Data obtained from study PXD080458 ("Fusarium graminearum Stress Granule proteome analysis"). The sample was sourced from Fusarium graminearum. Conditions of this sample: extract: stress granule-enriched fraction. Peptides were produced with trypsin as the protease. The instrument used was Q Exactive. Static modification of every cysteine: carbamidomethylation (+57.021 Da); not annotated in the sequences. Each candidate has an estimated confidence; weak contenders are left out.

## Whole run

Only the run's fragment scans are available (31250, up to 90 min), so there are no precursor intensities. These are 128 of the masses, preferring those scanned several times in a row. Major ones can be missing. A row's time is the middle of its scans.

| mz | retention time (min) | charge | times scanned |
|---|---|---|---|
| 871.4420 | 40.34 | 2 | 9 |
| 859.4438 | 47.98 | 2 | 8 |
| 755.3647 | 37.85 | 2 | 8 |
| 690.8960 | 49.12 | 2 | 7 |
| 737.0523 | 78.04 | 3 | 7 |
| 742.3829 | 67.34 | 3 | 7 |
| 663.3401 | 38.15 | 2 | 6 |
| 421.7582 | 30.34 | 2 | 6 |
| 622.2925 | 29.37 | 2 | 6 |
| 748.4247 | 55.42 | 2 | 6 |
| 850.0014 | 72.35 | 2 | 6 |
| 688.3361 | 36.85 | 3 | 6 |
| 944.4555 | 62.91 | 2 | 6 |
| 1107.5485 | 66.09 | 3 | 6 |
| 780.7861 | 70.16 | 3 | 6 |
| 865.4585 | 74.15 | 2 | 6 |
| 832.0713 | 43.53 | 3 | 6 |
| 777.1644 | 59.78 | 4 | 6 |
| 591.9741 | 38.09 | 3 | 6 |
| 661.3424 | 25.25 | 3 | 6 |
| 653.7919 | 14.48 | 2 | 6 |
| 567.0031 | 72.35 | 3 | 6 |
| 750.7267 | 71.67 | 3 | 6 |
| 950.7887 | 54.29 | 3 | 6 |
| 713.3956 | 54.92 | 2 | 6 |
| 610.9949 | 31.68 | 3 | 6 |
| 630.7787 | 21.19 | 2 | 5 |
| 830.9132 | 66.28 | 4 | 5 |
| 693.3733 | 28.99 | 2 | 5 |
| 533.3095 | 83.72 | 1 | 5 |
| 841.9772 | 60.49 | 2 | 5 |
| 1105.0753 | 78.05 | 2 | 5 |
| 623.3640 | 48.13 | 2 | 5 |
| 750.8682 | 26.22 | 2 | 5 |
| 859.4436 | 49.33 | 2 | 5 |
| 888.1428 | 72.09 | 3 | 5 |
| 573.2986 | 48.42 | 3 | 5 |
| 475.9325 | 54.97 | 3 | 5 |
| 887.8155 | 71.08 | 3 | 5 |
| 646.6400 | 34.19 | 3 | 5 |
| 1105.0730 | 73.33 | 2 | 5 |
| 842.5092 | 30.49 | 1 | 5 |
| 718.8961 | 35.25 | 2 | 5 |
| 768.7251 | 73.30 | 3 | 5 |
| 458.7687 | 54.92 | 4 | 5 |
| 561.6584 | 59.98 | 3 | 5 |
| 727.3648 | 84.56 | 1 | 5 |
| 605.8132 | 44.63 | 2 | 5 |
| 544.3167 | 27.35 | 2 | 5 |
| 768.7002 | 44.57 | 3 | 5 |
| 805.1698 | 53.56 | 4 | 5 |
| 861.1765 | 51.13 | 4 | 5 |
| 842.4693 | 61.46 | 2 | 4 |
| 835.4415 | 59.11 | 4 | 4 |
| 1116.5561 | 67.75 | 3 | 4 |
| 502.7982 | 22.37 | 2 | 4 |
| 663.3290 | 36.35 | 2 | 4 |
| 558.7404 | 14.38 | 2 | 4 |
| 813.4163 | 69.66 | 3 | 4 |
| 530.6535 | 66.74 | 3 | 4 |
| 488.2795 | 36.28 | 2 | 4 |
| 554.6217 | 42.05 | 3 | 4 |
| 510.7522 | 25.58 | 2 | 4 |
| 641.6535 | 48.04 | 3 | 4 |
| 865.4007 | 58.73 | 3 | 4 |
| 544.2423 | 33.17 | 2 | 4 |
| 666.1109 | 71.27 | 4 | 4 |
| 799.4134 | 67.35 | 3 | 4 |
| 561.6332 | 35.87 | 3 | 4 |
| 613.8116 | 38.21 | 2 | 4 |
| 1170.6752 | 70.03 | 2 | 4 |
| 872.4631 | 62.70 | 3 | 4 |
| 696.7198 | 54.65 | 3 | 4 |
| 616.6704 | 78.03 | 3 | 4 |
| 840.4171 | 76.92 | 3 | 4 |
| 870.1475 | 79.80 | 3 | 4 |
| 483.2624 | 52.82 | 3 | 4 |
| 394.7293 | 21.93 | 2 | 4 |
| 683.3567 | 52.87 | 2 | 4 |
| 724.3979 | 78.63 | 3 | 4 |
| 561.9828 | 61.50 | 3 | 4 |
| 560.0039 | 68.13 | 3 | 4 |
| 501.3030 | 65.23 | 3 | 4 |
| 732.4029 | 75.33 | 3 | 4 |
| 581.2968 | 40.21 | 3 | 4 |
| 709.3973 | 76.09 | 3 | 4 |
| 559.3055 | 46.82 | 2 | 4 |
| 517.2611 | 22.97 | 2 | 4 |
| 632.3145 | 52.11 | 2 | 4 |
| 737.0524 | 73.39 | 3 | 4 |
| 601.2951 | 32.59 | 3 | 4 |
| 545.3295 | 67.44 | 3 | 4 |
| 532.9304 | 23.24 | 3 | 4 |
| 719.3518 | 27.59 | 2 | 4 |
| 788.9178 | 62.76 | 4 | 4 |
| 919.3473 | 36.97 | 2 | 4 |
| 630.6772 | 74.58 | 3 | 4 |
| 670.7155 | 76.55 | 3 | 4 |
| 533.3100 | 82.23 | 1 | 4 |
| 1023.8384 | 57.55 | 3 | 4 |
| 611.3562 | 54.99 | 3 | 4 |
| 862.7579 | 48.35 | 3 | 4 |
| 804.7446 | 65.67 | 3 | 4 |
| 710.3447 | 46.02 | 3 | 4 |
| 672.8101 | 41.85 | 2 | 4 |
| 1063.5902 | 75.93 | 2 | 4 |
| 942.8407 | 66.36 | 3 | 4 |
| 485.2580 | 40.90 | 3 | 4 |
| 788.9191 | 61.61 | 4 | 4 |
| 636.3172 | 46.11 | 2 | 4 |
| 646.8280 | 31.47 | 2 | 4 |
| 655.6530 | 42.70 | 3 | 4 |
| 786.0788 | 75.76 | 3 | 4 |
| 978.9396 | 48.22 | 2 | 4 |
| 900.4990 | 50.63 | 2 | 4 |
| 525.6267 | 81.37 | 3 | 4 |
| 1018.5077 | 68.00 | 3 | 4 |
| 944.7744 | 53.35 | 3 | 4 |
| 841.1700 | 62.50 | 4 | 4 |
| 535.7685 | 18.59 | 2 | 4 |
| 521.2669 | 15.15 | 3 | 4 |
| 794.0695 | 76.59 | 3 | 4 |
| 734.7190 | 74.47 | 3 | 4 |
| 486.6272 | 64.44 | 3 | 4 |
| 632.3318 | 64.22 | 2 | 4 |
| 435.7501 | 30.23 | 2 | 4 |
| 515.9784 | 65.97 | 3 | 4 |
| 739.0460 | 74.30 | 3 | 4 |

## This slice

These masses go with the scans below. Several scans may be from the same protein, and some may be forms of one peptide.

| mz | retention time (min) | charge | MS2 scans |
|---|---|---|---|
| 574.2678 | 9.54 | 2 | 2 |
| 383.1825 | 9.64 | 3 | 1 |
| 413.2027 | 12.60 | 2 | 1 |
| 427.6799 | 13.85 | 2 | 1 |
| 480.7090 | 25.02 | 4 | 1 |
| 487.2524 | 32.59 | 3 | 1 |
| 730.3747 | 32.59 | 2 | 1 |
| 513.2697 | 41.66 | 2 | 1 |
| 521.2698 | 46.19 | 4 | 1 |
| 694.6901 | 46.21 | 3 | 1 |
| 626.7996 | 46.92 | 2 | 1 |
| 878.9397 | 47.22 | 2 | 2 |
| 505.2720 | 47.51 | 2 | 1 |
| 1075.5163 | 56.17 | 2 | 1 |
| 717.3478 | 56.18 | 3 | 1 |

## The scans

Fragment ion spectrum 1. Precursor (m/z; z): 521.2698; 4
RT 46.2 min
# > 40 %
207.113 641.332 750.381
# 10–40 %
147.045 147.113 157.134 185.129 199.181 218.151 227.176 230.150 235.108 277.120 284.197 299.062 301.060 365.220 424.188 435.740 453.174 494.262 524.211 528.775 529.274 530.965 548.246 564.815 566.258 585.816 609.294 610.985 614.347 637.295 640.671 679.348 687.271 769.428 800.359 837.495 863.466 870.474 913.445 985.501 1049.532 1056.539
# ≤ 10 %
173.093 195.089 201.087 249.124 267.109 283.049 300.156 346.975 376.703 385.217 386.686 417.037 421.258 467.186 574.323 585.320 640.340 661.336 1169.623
Annotation: 147.11 -> y1 +K | 218.15 -> y2 +A | 365.22 -> y3 +F | 494.26 -> y4 +E | 641.33 -> y5 +F | 769.43 -> y6 +K | 385.22 -> y6(2+) | 870.47 -> y7 +T | 435.74 -> y7(2+) | 985.50 -> y8 +D | 1056.54 -> y9 +A | 528.78 -> y9(2+) | 1169.62 -> y10 +L | 585.32 -> y10(2+) | 640.34 -> y17(3+) | 235.11 -> b2 +YA | 687.27 -> b6 | 800.36 -> b7 +I | 913.45 -> b8 +L | 376.70 -> y6-NH3(2+) | 207.11 -> a2 | 157.13 -> LA-CO internal | 173.09 -> AE-CO internal | 185.13 -> LA internal | 195.09 -> HG internal | 199.18 -> IL-CO internal | 201.09 -> AE internal | 227.18 -> IL internal | 230.15 -> TK internal | 249.12 -> FE-CO internal | 267.11 -> EH internal | 277.12 -> FE internal | 284.20 -> GIL internal | 300.16 -> LAD internal | 421.26 -> HGIL internal | 424.19 -> FEF internal | 453.17 -> EEHG internal | 529.27 -> y9(2+) isotope | 640.67 -> y17(3+) isotope
First choice: YAEEHGILLADTKFEFAK [firm]

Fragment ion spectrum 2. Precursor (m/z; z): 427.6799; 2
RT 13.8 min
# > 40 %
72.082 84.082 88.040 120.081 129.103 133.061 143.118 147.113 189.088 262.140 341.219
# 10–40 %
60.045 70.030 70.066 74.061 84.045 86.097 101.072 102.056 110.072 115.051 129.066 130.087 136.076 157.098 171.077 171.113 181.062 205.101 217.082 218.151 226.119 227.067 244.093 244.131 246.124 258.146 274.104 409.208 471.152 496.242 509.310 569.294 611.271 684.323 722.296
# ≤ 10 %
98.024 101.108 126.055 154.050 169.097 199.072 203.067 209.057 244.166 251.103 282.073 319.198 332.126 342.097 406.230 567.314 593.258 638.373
Annotation: 147.11 -> y1 +K | 262.14 -> y2 +D | 409.21 -> y3 +F | 496.24 -> y4 +S | 611.27 -> y5 +D | 244.09 -> b2 +DQ | 129.10 -> y1-H2O | 130.09 -> y1-NH3 | 244.13 -> y2-H2O | 593.26 -> y5-H2O | 722.30 -> y6-NH3 | 227.07 -> b2-NH3 | 342.10 -> b3-NH3 | 88.04 -> a1 | 60.05 -> immonium S | 84.05 -> immonium Q-NH3 | 84.08 -> immonium K-NH3 | 101.07 -> immonium Q | 101.11 -> immonium K | 120.08 -> immonium F
First choice: DQDSFDK [firm]

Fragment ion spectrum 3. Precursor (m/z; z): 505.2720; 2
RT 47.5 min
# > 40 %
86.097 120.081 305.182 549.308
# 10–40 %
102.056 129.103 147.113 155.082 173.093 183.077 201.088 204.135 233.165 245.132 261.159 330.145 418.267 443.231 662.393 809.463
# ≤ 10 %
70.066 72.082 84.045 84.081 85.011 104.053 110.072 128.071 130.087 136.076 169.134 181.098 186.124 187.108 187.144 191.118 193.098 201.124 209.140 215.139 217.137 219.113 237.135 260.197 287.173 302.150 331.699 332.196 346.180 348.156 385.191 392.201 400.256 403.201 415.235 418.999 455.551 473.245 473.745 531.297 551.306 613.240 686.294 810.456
Annotation: 147.11 -> y1 +K | 204.14 -> y2 +G | 305.18 -> y3 +T | 418.27 -> y4 +L | 549.31 -> y5 +M | 662.39 -> y6 +L | 331.70 -> y6(2+) | 809.46 -> y7 +F | 201.09 -> b2 +EA | 348.16 -> b3 +F | 129.10 -> y1-H2O | 130.09 -> y1-NH3 | 186.12 -> y2-H2O | 187.11 -> y2-NH3 | 287.17 -> y3-H2O | 400.26 -> y4-H2O | 201.12 -> y4-NH3(2+) | 531.30 -> y5-H2O | 183.08 -> b2-H2O | 330.15 -> b3-H2O | 443.23 -> b4-H2O | 102.06 -> a1 | 173.09 -> a2 | 187.14 -> LT-CO internal | 191.12 -> AF-CO internal | 215.14 -> LT internal | 217.14 -> LM-CO internal | 219.11 -> AF internal | 233.17 -> FL-CO internal | 245.13 -> LM internal | 261.16 -> FL internal | 332.20 -> AFL internal | 346.18 -> MLT internal | 392.20 -> FLM internal | 403.20 -> MLTG internal | 84.05 -> immonium E-H2O | 84.08 -> immonium K-NH3 | 86.10 -> immonium L/I | 104.05 -> immonium M | 120.08 -> immonium F
First choice: EAFLMLTGK [firm]

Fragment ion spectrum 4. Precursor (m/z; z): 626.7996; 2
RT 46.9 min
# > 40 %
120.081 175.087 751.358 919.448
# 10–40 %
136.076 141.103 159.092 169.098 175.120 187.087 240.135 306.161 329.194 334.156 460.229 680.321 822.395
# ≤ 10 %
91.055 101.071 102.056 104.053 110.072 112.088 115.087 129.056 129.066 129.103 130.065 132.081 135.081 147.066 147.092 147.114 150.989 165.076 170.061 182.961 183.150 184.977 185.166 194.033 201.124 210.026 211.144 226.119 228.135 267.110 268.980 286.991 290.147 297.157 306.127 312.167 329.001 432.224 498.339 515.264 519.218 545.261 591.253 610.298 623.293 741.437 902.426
Annotation: 175.12 -> y1 +R | 329.19 -> y3 +PG | 623.29 -> y5 +YM | 680.32 -> y6 +G | 751.36 -> y7 +A | 822.40 -> y8 +A | 919.45 -> y9 +P | 334.16 -> b2 +FW | 312.17 -> y3-NH3 | 902.43 -> y9-NH3 | 306.16 -> a2 | 101.07 -> AG-CO internal | 129.07 -> AG internal | 141.10 -> PA-CO internal | 169.10 -> PA internal | 240.14 -> PAA internal | 297.16 -> PAAG internal | 104.05 -> immonium M | 112.09 -> immonium R-NH3 | 120.08 -> immonium F | 136.08 -> immonium Y | 159.09 -> immonium W
First choice: FWPAAGYMPGR [firm]

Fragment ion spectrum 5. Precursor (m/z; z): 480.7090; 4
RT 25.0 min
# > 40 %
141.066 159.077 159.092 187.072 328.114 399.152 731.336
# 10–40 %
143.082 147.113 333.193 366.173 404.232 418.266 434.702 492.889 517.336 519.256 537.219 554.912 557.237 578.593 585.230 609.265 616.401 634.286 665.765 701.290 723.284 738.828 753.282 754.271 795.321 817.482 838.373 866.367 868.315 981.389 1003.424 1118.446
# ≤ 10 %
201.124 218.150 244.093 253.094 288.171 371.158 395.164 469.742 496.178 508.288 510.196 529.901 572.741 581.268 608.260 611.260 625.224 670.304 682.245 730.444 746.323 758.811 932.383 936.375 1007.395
Annotation: 147.11 -> y1 +K | 333.19 -> y2 +W | 404.23 -> y3 +A | 519.26 -> y4 +D | 634.29 -> y5 +D | 731.34 -> y6 +P | 366.17 -> y6(2+) | 434.70 -> y7(2+) +H | 670.30 -> y11(2+) | 738.83 -> y12(2+) +H | 492.89 -> y12(3+) | 554.91 -> y14(3+) +GE | 578.59 -> y15(3+) +A | 187.07 -> b2 +AD | 701.29 -> b13(2+) | 758.81 -> b14(2+) +D | 159.08 -> a2 | 244.09 -> DAG internal | 328.11 -> PDD internal | 399.15 -> PDDA internal | 496.18 -> HDEN internal | 585.23 -> PDDAW internal | 159.09 -> immonium W
First choice: ADAGEHDENIHPDDAWK [firm]

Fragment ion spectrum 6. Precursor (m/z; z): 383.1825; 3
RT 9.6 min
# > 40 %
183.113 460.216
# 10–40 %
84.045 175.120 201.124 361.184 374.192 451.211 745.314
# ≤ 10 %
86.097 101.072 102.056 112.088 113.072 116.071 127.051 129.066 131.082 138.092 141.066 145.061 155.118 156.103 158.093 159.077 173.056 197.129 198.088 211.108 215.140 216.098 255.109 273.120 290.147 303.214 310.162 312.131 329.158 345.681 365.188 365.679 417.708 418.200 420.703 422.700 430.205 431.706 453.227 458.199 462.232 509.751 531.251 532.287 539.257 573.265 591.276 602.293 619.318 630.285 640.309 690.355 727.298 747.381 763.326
Annotation: 175.12 -> y1 +R | 290.15 -> y2 +D | 361.18 -> y3 +A | 462.23 -> y4 +T | 591.28 -> y5 +E | 747.38 -> y6 +R | 374.19 -> y6(2+) | 431.71 -> y7(2+) +D | 460.22 -> y8(2+) +G | 509.75 -> y9(2+) +V | 158.09 -> y1-NH3 | 273.12 -> y2-NH3 | 573.27 -> y5-H2O | 365.19 -> y6-H2O(2+) | 365.68 -> y6-NH3(2+) | 422.70 -> y7-H2O(2+) | 451.21 -> y8-H2O(2+) | 211.11 -> b2-H2O | 539.26 -> b5-H2O | 102.06 -> a1 | 201.12 -> a2 | 145.06 -> GD-CO internal | 173.06 -> GD internal | 329.16 -> GDR internal | 458.20 -> GDRE internal | 84.05 -> immonium E-H2O | 112.09 -> immonium R-NH3
First choice: EVGDRETADR [firm]

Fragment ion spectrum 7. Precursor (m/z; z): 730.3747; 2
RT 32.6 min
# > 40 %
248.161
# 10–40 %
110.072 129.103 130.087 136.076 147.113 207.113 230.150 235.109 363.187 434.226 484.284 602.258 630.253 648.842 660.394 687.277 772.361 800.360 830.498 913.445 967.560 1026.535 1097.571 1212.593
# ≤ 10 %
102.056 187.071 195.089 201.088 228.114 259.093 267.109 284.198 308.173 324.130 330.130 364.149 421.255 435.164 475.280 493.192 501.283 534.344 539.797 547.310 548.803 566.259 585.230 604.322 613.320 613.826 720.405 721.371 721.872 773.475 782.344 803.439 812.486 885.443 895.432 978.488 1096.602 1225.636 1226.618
Relative to scan 1, the neutral mass is about 622.32 Da lighter. Shared peaks include scan 1's b2, b6, b7, b8 and y1. Moved by the same mass: that scan's y7 to 248.16 (y2 here), y8 to 363.19 (y3 here), y9 to 434.23 (y4 here), y10 to 547.31 (y5 here).
Annotation: 147.11 -> y1 +K | 248.16 -> y2 +T | 363.19 -> y3 +D | 434.23 -> y4 +A | 547.31 -> y5 +L | 660.39 -> y6 +L | 773.48 -> y7 +I | 830.50 -> y8 +G | 967.56 -> y9 +H | 484.28 -> y9(2+) | 1096.60 -> y10 +E | 548.80 -> y10(2+) | 1225.64 -> y11 +E | 613.32 -> y11(2+) | 648.84 -> y12(2+) +A | 235.11 -> b2 +YA | 364.15 -> b3 +E | 493.19 -> b4 +E | 630.25 -> b5 +H | 687.28 -> b6 +G | 800.36 -> b7 +I | 913.45 -> b8 +L | 1026.54 -> b9 +L | 1097.57 -> b10 +A | 1212.59 -> b11 +D | 129.10 -> y1-H2O | 130.09 -> y1-NH3 | 230.15 -> y2-H2O | 812.49 -> y8-H2O | 475.28 -> y9-H2O(2+) | 539.80 -> y10-H2O(2+) | 604.32 -> y11-H2O(2+) | 782.34 -> b7-H2O | 895.43 -> b8-H2O | 207.11 -> a2 | 602.26 -> a5 | 772.36 -> a7 | 885.44 -> a8 | 721.37 -> precursor-H2O(2+) | 721.87 -> precursor-NH3(2+) | 187.07 -> AD internal | 195.09 -> HG internal | 201.09 -> AE internal | 259.09 -> EE internal | 267.11 -> EH internal | 284.20 -> GIL internal | 308.17 -> HGI internal | 324.13 -> EHG internal | 330.13 -> AEE internal | 421.26 -> HGIL internal | 102.06 -> immonium E | 110.07 -> immonium H | 136.08 -> immonium Y | 613.83 -> y11(2+) isotope
First choice: YAEEHGILLADTK [firm]

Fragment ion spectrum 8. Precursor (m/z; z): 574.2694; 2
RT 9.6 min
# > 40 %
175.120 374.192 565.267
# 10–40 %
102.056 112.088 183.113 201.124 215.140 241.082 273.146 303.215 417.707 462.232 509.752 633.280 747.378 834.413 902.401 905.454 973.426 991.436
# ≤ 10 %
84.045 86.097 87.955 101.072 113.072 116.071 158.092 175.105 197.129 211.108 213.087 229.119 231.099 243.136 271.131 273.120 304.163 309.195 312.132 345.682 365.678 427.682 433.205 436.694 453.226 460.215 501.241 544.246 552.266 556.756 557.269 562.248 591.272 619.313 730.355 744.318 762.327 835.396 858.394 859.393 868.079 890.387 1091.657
Same neutral mass as scan 6, in a different charge state and at about the same time. The peaks in common include that scan's y1, y4, y5, y6, y6(2+), y8(2+) and y9(2+).
Annotation: 175.12 -> y1 +R | 462.23 -> y4 +TAD | 591.27 -> y5 +E | 747.38 -> y6 +R | 374.19 -> y6(2+) | 460.22 -> y8(2+) +GD | 509.75 -> y9(2+) +V | 229.12 -> b2 +EV | 557.27 -> b5 +GDR | 858.39 -> b8 +ETA | 973.43 -> b9 +D | 158.09 -> y1-NH3 | 273.12 -> y2-NH3 | 730.36 -> y6-NH3 | 365.68 -> y6-NH3(2+) | 902.40 -> y8-NH3 | 501.24 -> y9-NH3(2+) | 211.11 -> b2-H2O | 102.06 -> a1 | 201.12 -> a2 | 565.27 -> precursor-H2O(2+) | 213.09 -> ET-H2O internal | 231.10 -> ET internal | 84.05 -> immonium E-H2O | 112.09 -> immonium R-NH3 | 859.39 -> b8 isotope
First choice: EVGDRETADR [firm]

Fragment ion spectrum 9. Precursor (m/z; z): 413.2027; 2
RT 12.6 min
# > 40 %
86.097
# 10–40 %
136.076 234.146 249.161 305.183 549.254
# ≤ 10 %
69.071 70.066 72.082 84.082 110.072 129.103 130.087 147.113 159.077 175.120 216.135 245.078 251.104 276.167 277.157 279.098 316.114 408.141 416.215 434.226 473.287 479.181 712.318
Annotation: 147.11 -> y1 +K | 234.15 -> y2 +S | 305.18 -> y3 +A | 434.23 -> y4 +E | 549.25 -> y5 +D | 712.32 -> y6 +Y | 277.16 -> b2 +IY | 129.10 -> y1-H2O | 130.09 -> y1-NH3 | 216.14 -> y2-H2O | 416.22 -> y4-H2O | 249.16 -> a2 | 159.08 -> AS internal | 245.08 -> DE internal | 251.10 -> YD-CO internal | 279.10 -> YD internal | 316.11 -> DEA internal | 408.14 -> YDE internal | 479.18 -> YDEA internal | 84.08 -> immonium K-NH3 | 86.10 -> immonium L/I | 136.08 -> immonium Y
First choice: IYDEASK [firm]

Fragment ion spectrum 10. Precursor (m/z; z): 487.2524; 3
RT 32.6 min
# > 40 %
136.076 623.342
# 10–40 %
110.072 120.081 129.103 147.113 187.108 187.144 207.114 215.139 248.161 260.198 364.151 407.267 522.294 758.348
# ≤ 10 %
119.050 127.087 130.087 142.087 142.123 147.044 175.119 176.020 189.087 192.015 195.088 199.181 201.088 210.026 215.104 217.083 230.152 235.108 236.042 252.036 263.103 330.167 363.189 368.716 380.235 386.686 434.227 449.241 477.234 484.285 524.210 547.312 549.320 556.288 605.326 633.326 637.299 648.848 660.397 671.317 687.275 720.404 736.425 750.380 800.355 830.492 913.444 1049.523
The same neutral mass as scan 7, in a different charge state and at about the same time. Recurring here: scan 7's y2, y3, y4, y5, y6, y8, y9(2+) and y12(2+).
Annotation: 147.11 -> y1 +K | 248.16 -> y2 +T | 363.19 -> y3 +D | 434.23 -> y4 +A | 547.31 -> y5 +L | 660.40 -> y6 +L | 830.49 -> y8 +GI | 484.29 -> y9(2+) +H | 648.85 -> y12(2+) +AEE | 235.11 -> b2 +YA | 364.15 -> b3 +E | 687.28 -> b6 +EHG | 800.36 -> b7 +I | 913.44 -> b8 +L | 129.10 -> y1-H2O | 130.09 -> y1-NH3 | 230.15 -> y2-H2O | 207.11 -> a2 | 110.07 -> immonium H | 136.08 -> immonium Y
First choice: YAEEHGILLADTK [firm]

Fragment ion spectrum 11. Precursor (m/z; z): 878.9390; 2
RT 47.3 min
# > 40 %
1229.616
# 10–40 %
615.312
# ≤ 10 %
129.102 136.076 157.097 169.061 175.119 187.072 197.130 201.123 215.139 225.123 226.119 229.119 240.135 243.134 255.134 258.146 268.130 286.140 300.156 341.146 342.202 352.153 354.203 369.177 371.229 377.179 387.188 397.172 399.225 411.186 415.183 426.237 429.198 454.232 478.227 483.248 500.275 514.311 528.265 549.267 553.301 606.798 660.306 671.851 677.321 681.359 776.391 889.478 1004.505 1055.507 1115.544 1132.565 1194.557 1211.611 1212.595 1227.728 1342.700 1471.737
Annotation: 175.12 -> y1 +R | 377.18 -> y3 +SD | 478.23 -> y4 +T | 549.27 -> y5 +A | 677.32 -> y6 +Q | 776.39 -> y7 +V | 889.48 -> y8 +I | 1004.51 -> y9 +D | 1132.57 -> y10 +Q | 1229.62 -> y11 +P | 615.31 -> y11(2+) | 1342.70 -> y12 +L | 671.85 -> y12(2+) | 1471.74 -> y13 +E | 187.07 -> b2 +EG | 286.14 -> b3 +V | 415.18 -> b4 +E | 528.27 -> b5 +L | 1115.54 -> y10-NH3 | 1211.61 -> y11-H2O | 1212.60 -> y11-NH3 | 606.80 -> y11-NH3(2+) | 169.06 -> b2-H2O | 268.13 -> b3-H2O | 397.17 -> b4-H2O | 258.15 -> a3 | 387.19 -> a4 | 500.28 -> a5 | 129.10 -> GV-CO internal | 157.10 -> GV internal | 201.12 -> VE-CO internal | 215.14 -> EL-CO internal | 225.12 -> EL-H2O internal | 226.12 -> PQ internal | 229.12 -> VE internal | 243.13 -> EL internal | 341.15 -> PQD internal | 342.20 -> VEL internal | 399.23 -> GVEL internal | 454.23 -> LPQD internal | 553.30 -> PQDIV internal | 681.36 -> PQDIVQ internal
First choice: EGVELPQDIVQATSDR [firm]

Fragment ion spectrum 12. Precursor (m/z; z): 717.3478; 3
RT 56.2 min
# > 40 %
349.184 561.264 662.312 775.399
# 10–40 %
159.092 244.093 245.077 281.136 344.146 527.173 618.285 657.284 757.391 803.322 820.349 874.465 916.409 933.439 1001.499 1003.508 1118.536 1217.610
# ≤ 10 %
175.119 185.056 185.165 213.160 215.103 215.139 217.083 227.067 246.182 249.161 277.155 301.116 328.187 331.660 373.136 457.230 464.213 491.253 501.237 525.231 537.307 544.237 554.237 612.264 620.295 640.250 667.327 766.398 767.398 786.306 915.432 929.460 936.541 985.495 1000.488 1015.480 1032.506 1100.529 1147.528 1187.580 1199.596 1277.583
Annotation: 175.12 -> y1 +R | 349.18 -> y3 +SS | 464.21 -> y4 +D | 561.26 -> y5 +P | 281.14 -> y5(2+) | 662.31 -> y6 +T | 331.66 -> y6(2+) | 775.40 -> y7 +L | 874.47 -> y8 +V | 1003.51 -> y9 +E | 1118.54 -> y10 +D | 1217.61 -> y11 +V | 244.09 -> b2 +DQ | 373.14 -> b3 +E | 657.28 -> b6 +GNI | 820.35 -> b7 +Y | 933.44 -> b8 +L | 1032.51 -> b9 +V | 1147.53 -> b10 +D | 544.24 -> y5-NH3 | 757.39 -> y7-H2O | 985.50 -> y9-H2O | 1100.53 -> y10-H2O | 1199.60 -> y11-H2O | 227.07 -> b2-NH3 | 527.17 -> b5-NH3 | 803.32 -> b7-NH3 | 916.41 -> b8-NH3 | 1015.48 -> b9-NH3 | 185.17 -> LV-CO internal | 213.16 -> LV internal | 215.10 -> VD internal | 215.14 -> LT internal | 217.08 -> DE-CO internal | 245.08 -> DE internal | 249.16 -> IY-CO internal | 277.16 -> IY internal | 301.12 -> EGN internal | 328.19 -> LVD internal | 344.15 -> VDE internal | 457.23 -> LVDE internal | 491.25 -> YLVD internal
First choice: DQEGNIYLVDEVLTPDSSR [firm]

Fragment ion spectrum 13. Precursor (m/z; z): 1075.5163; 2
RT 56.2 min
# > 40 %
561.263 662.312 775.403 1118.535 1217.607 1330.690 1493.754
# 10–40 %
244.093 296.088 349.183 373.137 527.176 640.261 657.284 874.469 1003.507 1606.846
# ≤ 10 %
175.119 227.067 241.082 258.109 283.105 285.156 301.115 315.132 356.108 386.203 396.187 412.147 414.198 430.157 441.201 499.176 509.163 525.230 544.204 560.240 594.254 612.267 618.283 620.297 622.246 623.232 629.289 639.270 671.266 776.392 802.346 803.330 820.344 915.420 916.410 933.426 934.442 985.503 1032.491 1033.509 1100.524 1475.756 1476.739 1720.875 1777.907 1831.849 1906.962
Same neutral mass as scan 12, in a different charge state and at about the same time. Recurring here: scan 12's y3, y5, y6, y7, y8, y9, y10 and y11.
Annotation: 175.12 -> y1 +R | 349.18 -> y3 +SS | 561.26 -> y5 +PD | 662.31 -> y6 +T | 775.40 -> y7 +L | 874.47 -> y8 +V | 1003.51 -> y9 +E | 1118.54 -> y10 +D | 1217.61 -> y11 +V | 1330.69 -> y12 +L | 1493.75 -> y13 +Y | 1606.85 -> y14 +I | 1720.88 -> y15 +N | 1777.91 -> y16 +G | 1906.96 -> y17 +E | 244.09 -> b2 +DQ | 373.14 -> b3 +E | 430.16 -> b4 +G | 544.20 -> b5 +N | 657.28 -> b6 +I | 820.34 -> b7 +Y | 933.43 -> b8 +L | 1032.49 -> b9 +V | 985.50 -> y9-H2O | 1100.52 -> y10-H2O | 1475.76 -> y13-H2O | 1476.74 -> y13-NH3 | 227.07 -> b2-NH3 | 356.11 -> b3-NH3 | 412.15 -> b4-H2O | 527.18 -> b5-NH3 | 639.27 -> b6-H2O | 640.26 -> b6-NH3 | 802.35 -> b7-H2O | 803.33 -> b7-NH3 | 915.42 -> b8-H2O | 916.41 -> b8-NH3 | 629.29 -> a6 | 258.11 -> QE internal | 283.11 -> EGN-H2O internal | 285.16 -> GNI internal | 301.12 -> EGN internal | 315.13 -> QEG internal | 414.20 -> EGNI internal
First choice: DQEGNIYLVDEVLTPDSSR [firm]

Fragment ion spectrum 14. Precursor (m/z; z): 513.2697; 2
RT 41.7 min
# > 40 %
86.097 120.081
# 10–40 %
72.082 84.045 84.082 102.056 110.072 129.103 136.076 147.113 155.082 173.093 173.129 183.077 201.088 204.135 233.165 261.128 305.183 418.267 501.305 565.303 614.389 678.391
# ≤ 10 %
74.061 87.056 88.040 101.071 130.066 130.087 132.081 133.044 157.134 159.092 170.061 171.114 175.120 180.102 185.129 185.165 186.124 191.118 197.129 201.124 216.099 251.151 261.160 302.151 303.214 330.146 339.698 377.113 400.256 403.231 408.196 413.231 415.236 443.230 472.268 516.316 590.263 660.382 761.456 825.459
Against scan 3, this peptide measures about 16.00 Da heavier. The peaks in common include scan 3's b2, y1, y2, y3 and y4. Moved by the same mass, divided by the ion's charge: that scan's y5 to 565.30, y6 to 678.39, y6(2+) to 339.70, y7 to 825.46.
Annotation: 147.11 -> y1 +K | 204.14 -> y2 +G | 305.18 -> y3 +T | 418.27 -> y4 +L | 565.30 -> y5 +M(+15.99) | 678.39 -> y6 +L | 339.70 -> y6(2+) | 825.46 -> y7 +F | 413.23 -> y7(2+) | 201.09 -> b2 +EA | 129.10 -> y1-H2O | 130.09 -> y1-NH3 | 186.12 -> y2-H2O | 400.26 -> y4-H2O | 201.12 -> y4-NH3(2+) | 501.31 -> y5-CH4SO | 614.39 -> y6-CH4SO | 660.38 -> y6-H2O | 761.46 -> y7-CH4SO | 183.08 -> b2-H2O | 330.15 -> b3-H2O | 443.23 -> b4-H2O | 590.26 -> b5-H2O | 102.06 -> a1 | 173.09 -> a2 | 233.17 -> FL-CO internal | 261.13 -> LM(+15.99) internal | 261.16 -> FL internal | 408.20 -> FLM(+15.99) internal | 74.06 -> immonium T | 84.05 -> immonium E-H2O | 84.08 -> immonium K-NH3 | 86.10 -> immonium L/I | 120.08 -> immonium F
First choice: EAFLM(+15.99)LTGK [firm]

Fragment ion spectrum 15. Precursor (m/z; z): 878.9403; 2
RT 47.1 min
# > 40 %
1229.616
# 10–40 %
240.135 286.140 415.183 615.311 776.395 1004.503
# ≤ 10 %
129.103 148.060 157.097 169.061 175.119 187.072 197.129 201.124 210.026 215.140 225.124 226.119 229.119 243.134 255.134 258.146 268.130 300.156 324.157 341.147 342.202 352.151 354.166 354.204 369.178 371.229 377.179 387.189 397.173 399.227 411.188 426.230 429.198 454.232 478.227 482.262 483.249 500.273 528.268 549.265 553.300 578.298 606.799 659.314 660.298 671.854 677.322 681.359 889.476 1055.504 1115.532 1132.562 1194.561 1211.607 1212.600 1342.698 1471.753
The same precursor as scan 11 and at about the same time. Shared peaks include scan 11's y8, y9, y10, y11, y11(2+), y12, y12(2+) and y13.
Annotation: 175.12 -> y1 +R | 377.18 -> y3 +SD | 478.23 -> y4 +T | 549.27 -> y5 +A | 677.32 -> y6 +Q | 776.40 -> y7 +V | 889.48 -> y8 +I | 1004.50 -> y9 +D | 1132.56 -> y10 +Q | 1229.62 -> y11 +P | 615.31 -> y11(2+) | 1342.70 -> y12 +L | 671.85 -> y12(2+) | 1471.75 -> y13 +E | 187.07 -> b2 +EG | 286.14 -> b3 +V | 415.18 -> b4 +E | 528.27 -> b5 +L | 659.31 -> y6-H2O | 660.30 -> y6-NH3 | 1115.53 -> y10-NH3 | 1211.61 -> y11-H2O | 1212.60 -> y11-NH3 | 606.80 -> y11-NH3(2+) | 169.06 -> b2-H2O | 268.13 -> b3-H2O | 397.17 -> b4-H2O | 258.15 -> a3 | 387.19 -> a4 | 500.27 -> a5 | 129.10 -> GV-CO internal | 157.10 -> GV internal | 201.12 -> VE-CO internal | 215.14 -> EL-CO internal | 225.12 -> EL-H2O internal | 226.12 -> PQ internal | 229.12 -> VE internal | 243.13 -> EL internal | 341.15 -> PQD internal | 342.20 -> VEL internal | 399.23 -> GVEL internal | 454.23 -> LPQD internal | 553.30 -> PQDIV internal | 681.36 -> PQDIVQ internal
First choice: EGVELPQDIVQATSDR [firm]

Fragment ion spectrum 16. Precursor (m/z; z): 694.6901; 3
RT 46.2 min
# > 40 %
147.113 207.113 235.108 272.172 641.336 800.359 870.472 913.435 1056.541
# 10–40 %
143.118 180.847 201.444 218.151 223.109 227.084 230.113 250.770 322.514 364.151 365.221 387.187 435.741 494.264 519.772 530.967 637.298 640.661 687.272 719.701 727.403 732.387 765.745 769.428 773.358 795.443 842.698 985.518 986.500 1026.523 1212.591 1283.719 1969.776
Same neutral mass as scan 1, in a different charge state and at about the same time. Shared peaks include that scan's y3, y4, y5, y6, y7, y7(2+), y8 and y9.
Annotation: 147.11 -> y1 +K | 218.15 -> y2 +A | 365.22 -> y3 +F | 494.26 -> y4 +E | 641.34 -> y5 +F | 769.43 -> y6 +K | 870.47 -> y7 +T | 435.74 -> y7(2+) | 985.52 -> y8 +D | 1056.54 -> y9 +A | 795.44 -> y14(2+) | 235.11 -> b2 +YA | 364.15 -> b3 +E | 687.27 -> b6 +EHG | 800.36 -> b7 +I | 913.44 -> b8 +L | 1026.52 -> b9 +L | 1212.59 -> b11 +AD | 519.77 -> y9-H2O(2+) | 207.11 -> a2
First choice: YAEEHGILLADTKFEFAK [firm]

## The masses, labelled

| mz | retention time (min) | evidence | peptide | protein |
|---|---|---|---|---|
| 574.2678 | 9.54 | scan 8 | EVGDRETADR | Phosphoribosylaminoimidazole-succinocarboxamide synthase (I1RYJ7) |
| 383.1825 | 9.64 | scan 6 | EVGDRETADR | Phosphoribosylaminoimidazole-succinocarboxamide synthase (I1RYJ7) |
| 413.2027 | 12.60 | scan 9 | IYDEASK | Phosphoribosylaminoimidazole-succinocarboxamide synthase (I1RYJ7) |
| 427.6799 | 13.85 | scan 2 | DQDSFDK | Phosphoribosylaminoimidazole-succinocarboxamide synthase (I1RYJ7) |
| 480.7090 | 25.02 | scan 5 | ADAGEHDENIHPDDAWK | Phosphoribosylaminoimidazole-succinocarboxamide synthase (I1RYJ7) |
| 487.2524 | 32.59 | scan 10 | YAEEHGILLADTK | Phosphoribosylaminoimidazole-succinocarboxamide synthase (I1RYJ7) |
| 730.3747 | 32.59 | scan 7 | YAEEHGILLADTK | Phosphoribosylaminoimidazole-succinocarboxamide synthase (I1RYJ7) |
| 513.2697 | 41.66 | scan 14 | EAFLM(+15.99)LTGK | Phosphoribosylaminoimidazole-succinocarboxamide synthase (I1RYJ7) |
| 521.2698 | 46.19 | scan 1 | YAEEHGILLADTKFEFAK | Phosphoribosylaminoimidazole-succinocarboxamide synthase (I1RYJ7) |
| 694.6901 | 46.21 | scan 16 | YAEEHGILLADTKFEFAK | Phosphoribosylaminoimidazole-succinocarboxamide synthase (I1RYJ7) |
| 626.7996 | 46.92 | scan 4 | FWPAAGYMPGR | Phosphoribosylaminoimidazole-succinocarboxamide synthase (I1RYJ7) |
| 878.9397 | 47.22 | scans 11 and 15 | EGVELPQDIVQATSDR | Phosphoribosylaminoimidazole-succinocarboxamide synthase (I1RYJ7) |
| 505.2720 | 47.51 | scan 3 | EAFLMLTGK | Phosphoribosylaminoimidazole-succinocarboxamide synthase (I1RYJ7) |
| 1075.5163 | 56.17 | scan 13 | DQEGNIYLVDEVLTPDSSR | Phosphoribosylaminoimidazole-succinocarboxamide synthase (I1RYJ7) |
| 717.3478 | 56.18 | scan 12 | DQEGNIYLVDEVLTPDSSR | Phosphoribosylaminoimidazole-succinocarboxamide synthase (I1RYJ7) |

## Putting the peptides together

- Scans 1, 2, 3, 4, 5, 6, 7, 8, 9, 10, 11, 12, 13, 14, 15 and 16: 10 peptides of Phosphoribosylaminoimidazole-succinocarboxamide synthase (FG09453.1, I1RYJ7, Gibberella zeae). These scans cover residues 160-186, 194-255, 271-286 and 289-297 of its 305 residues.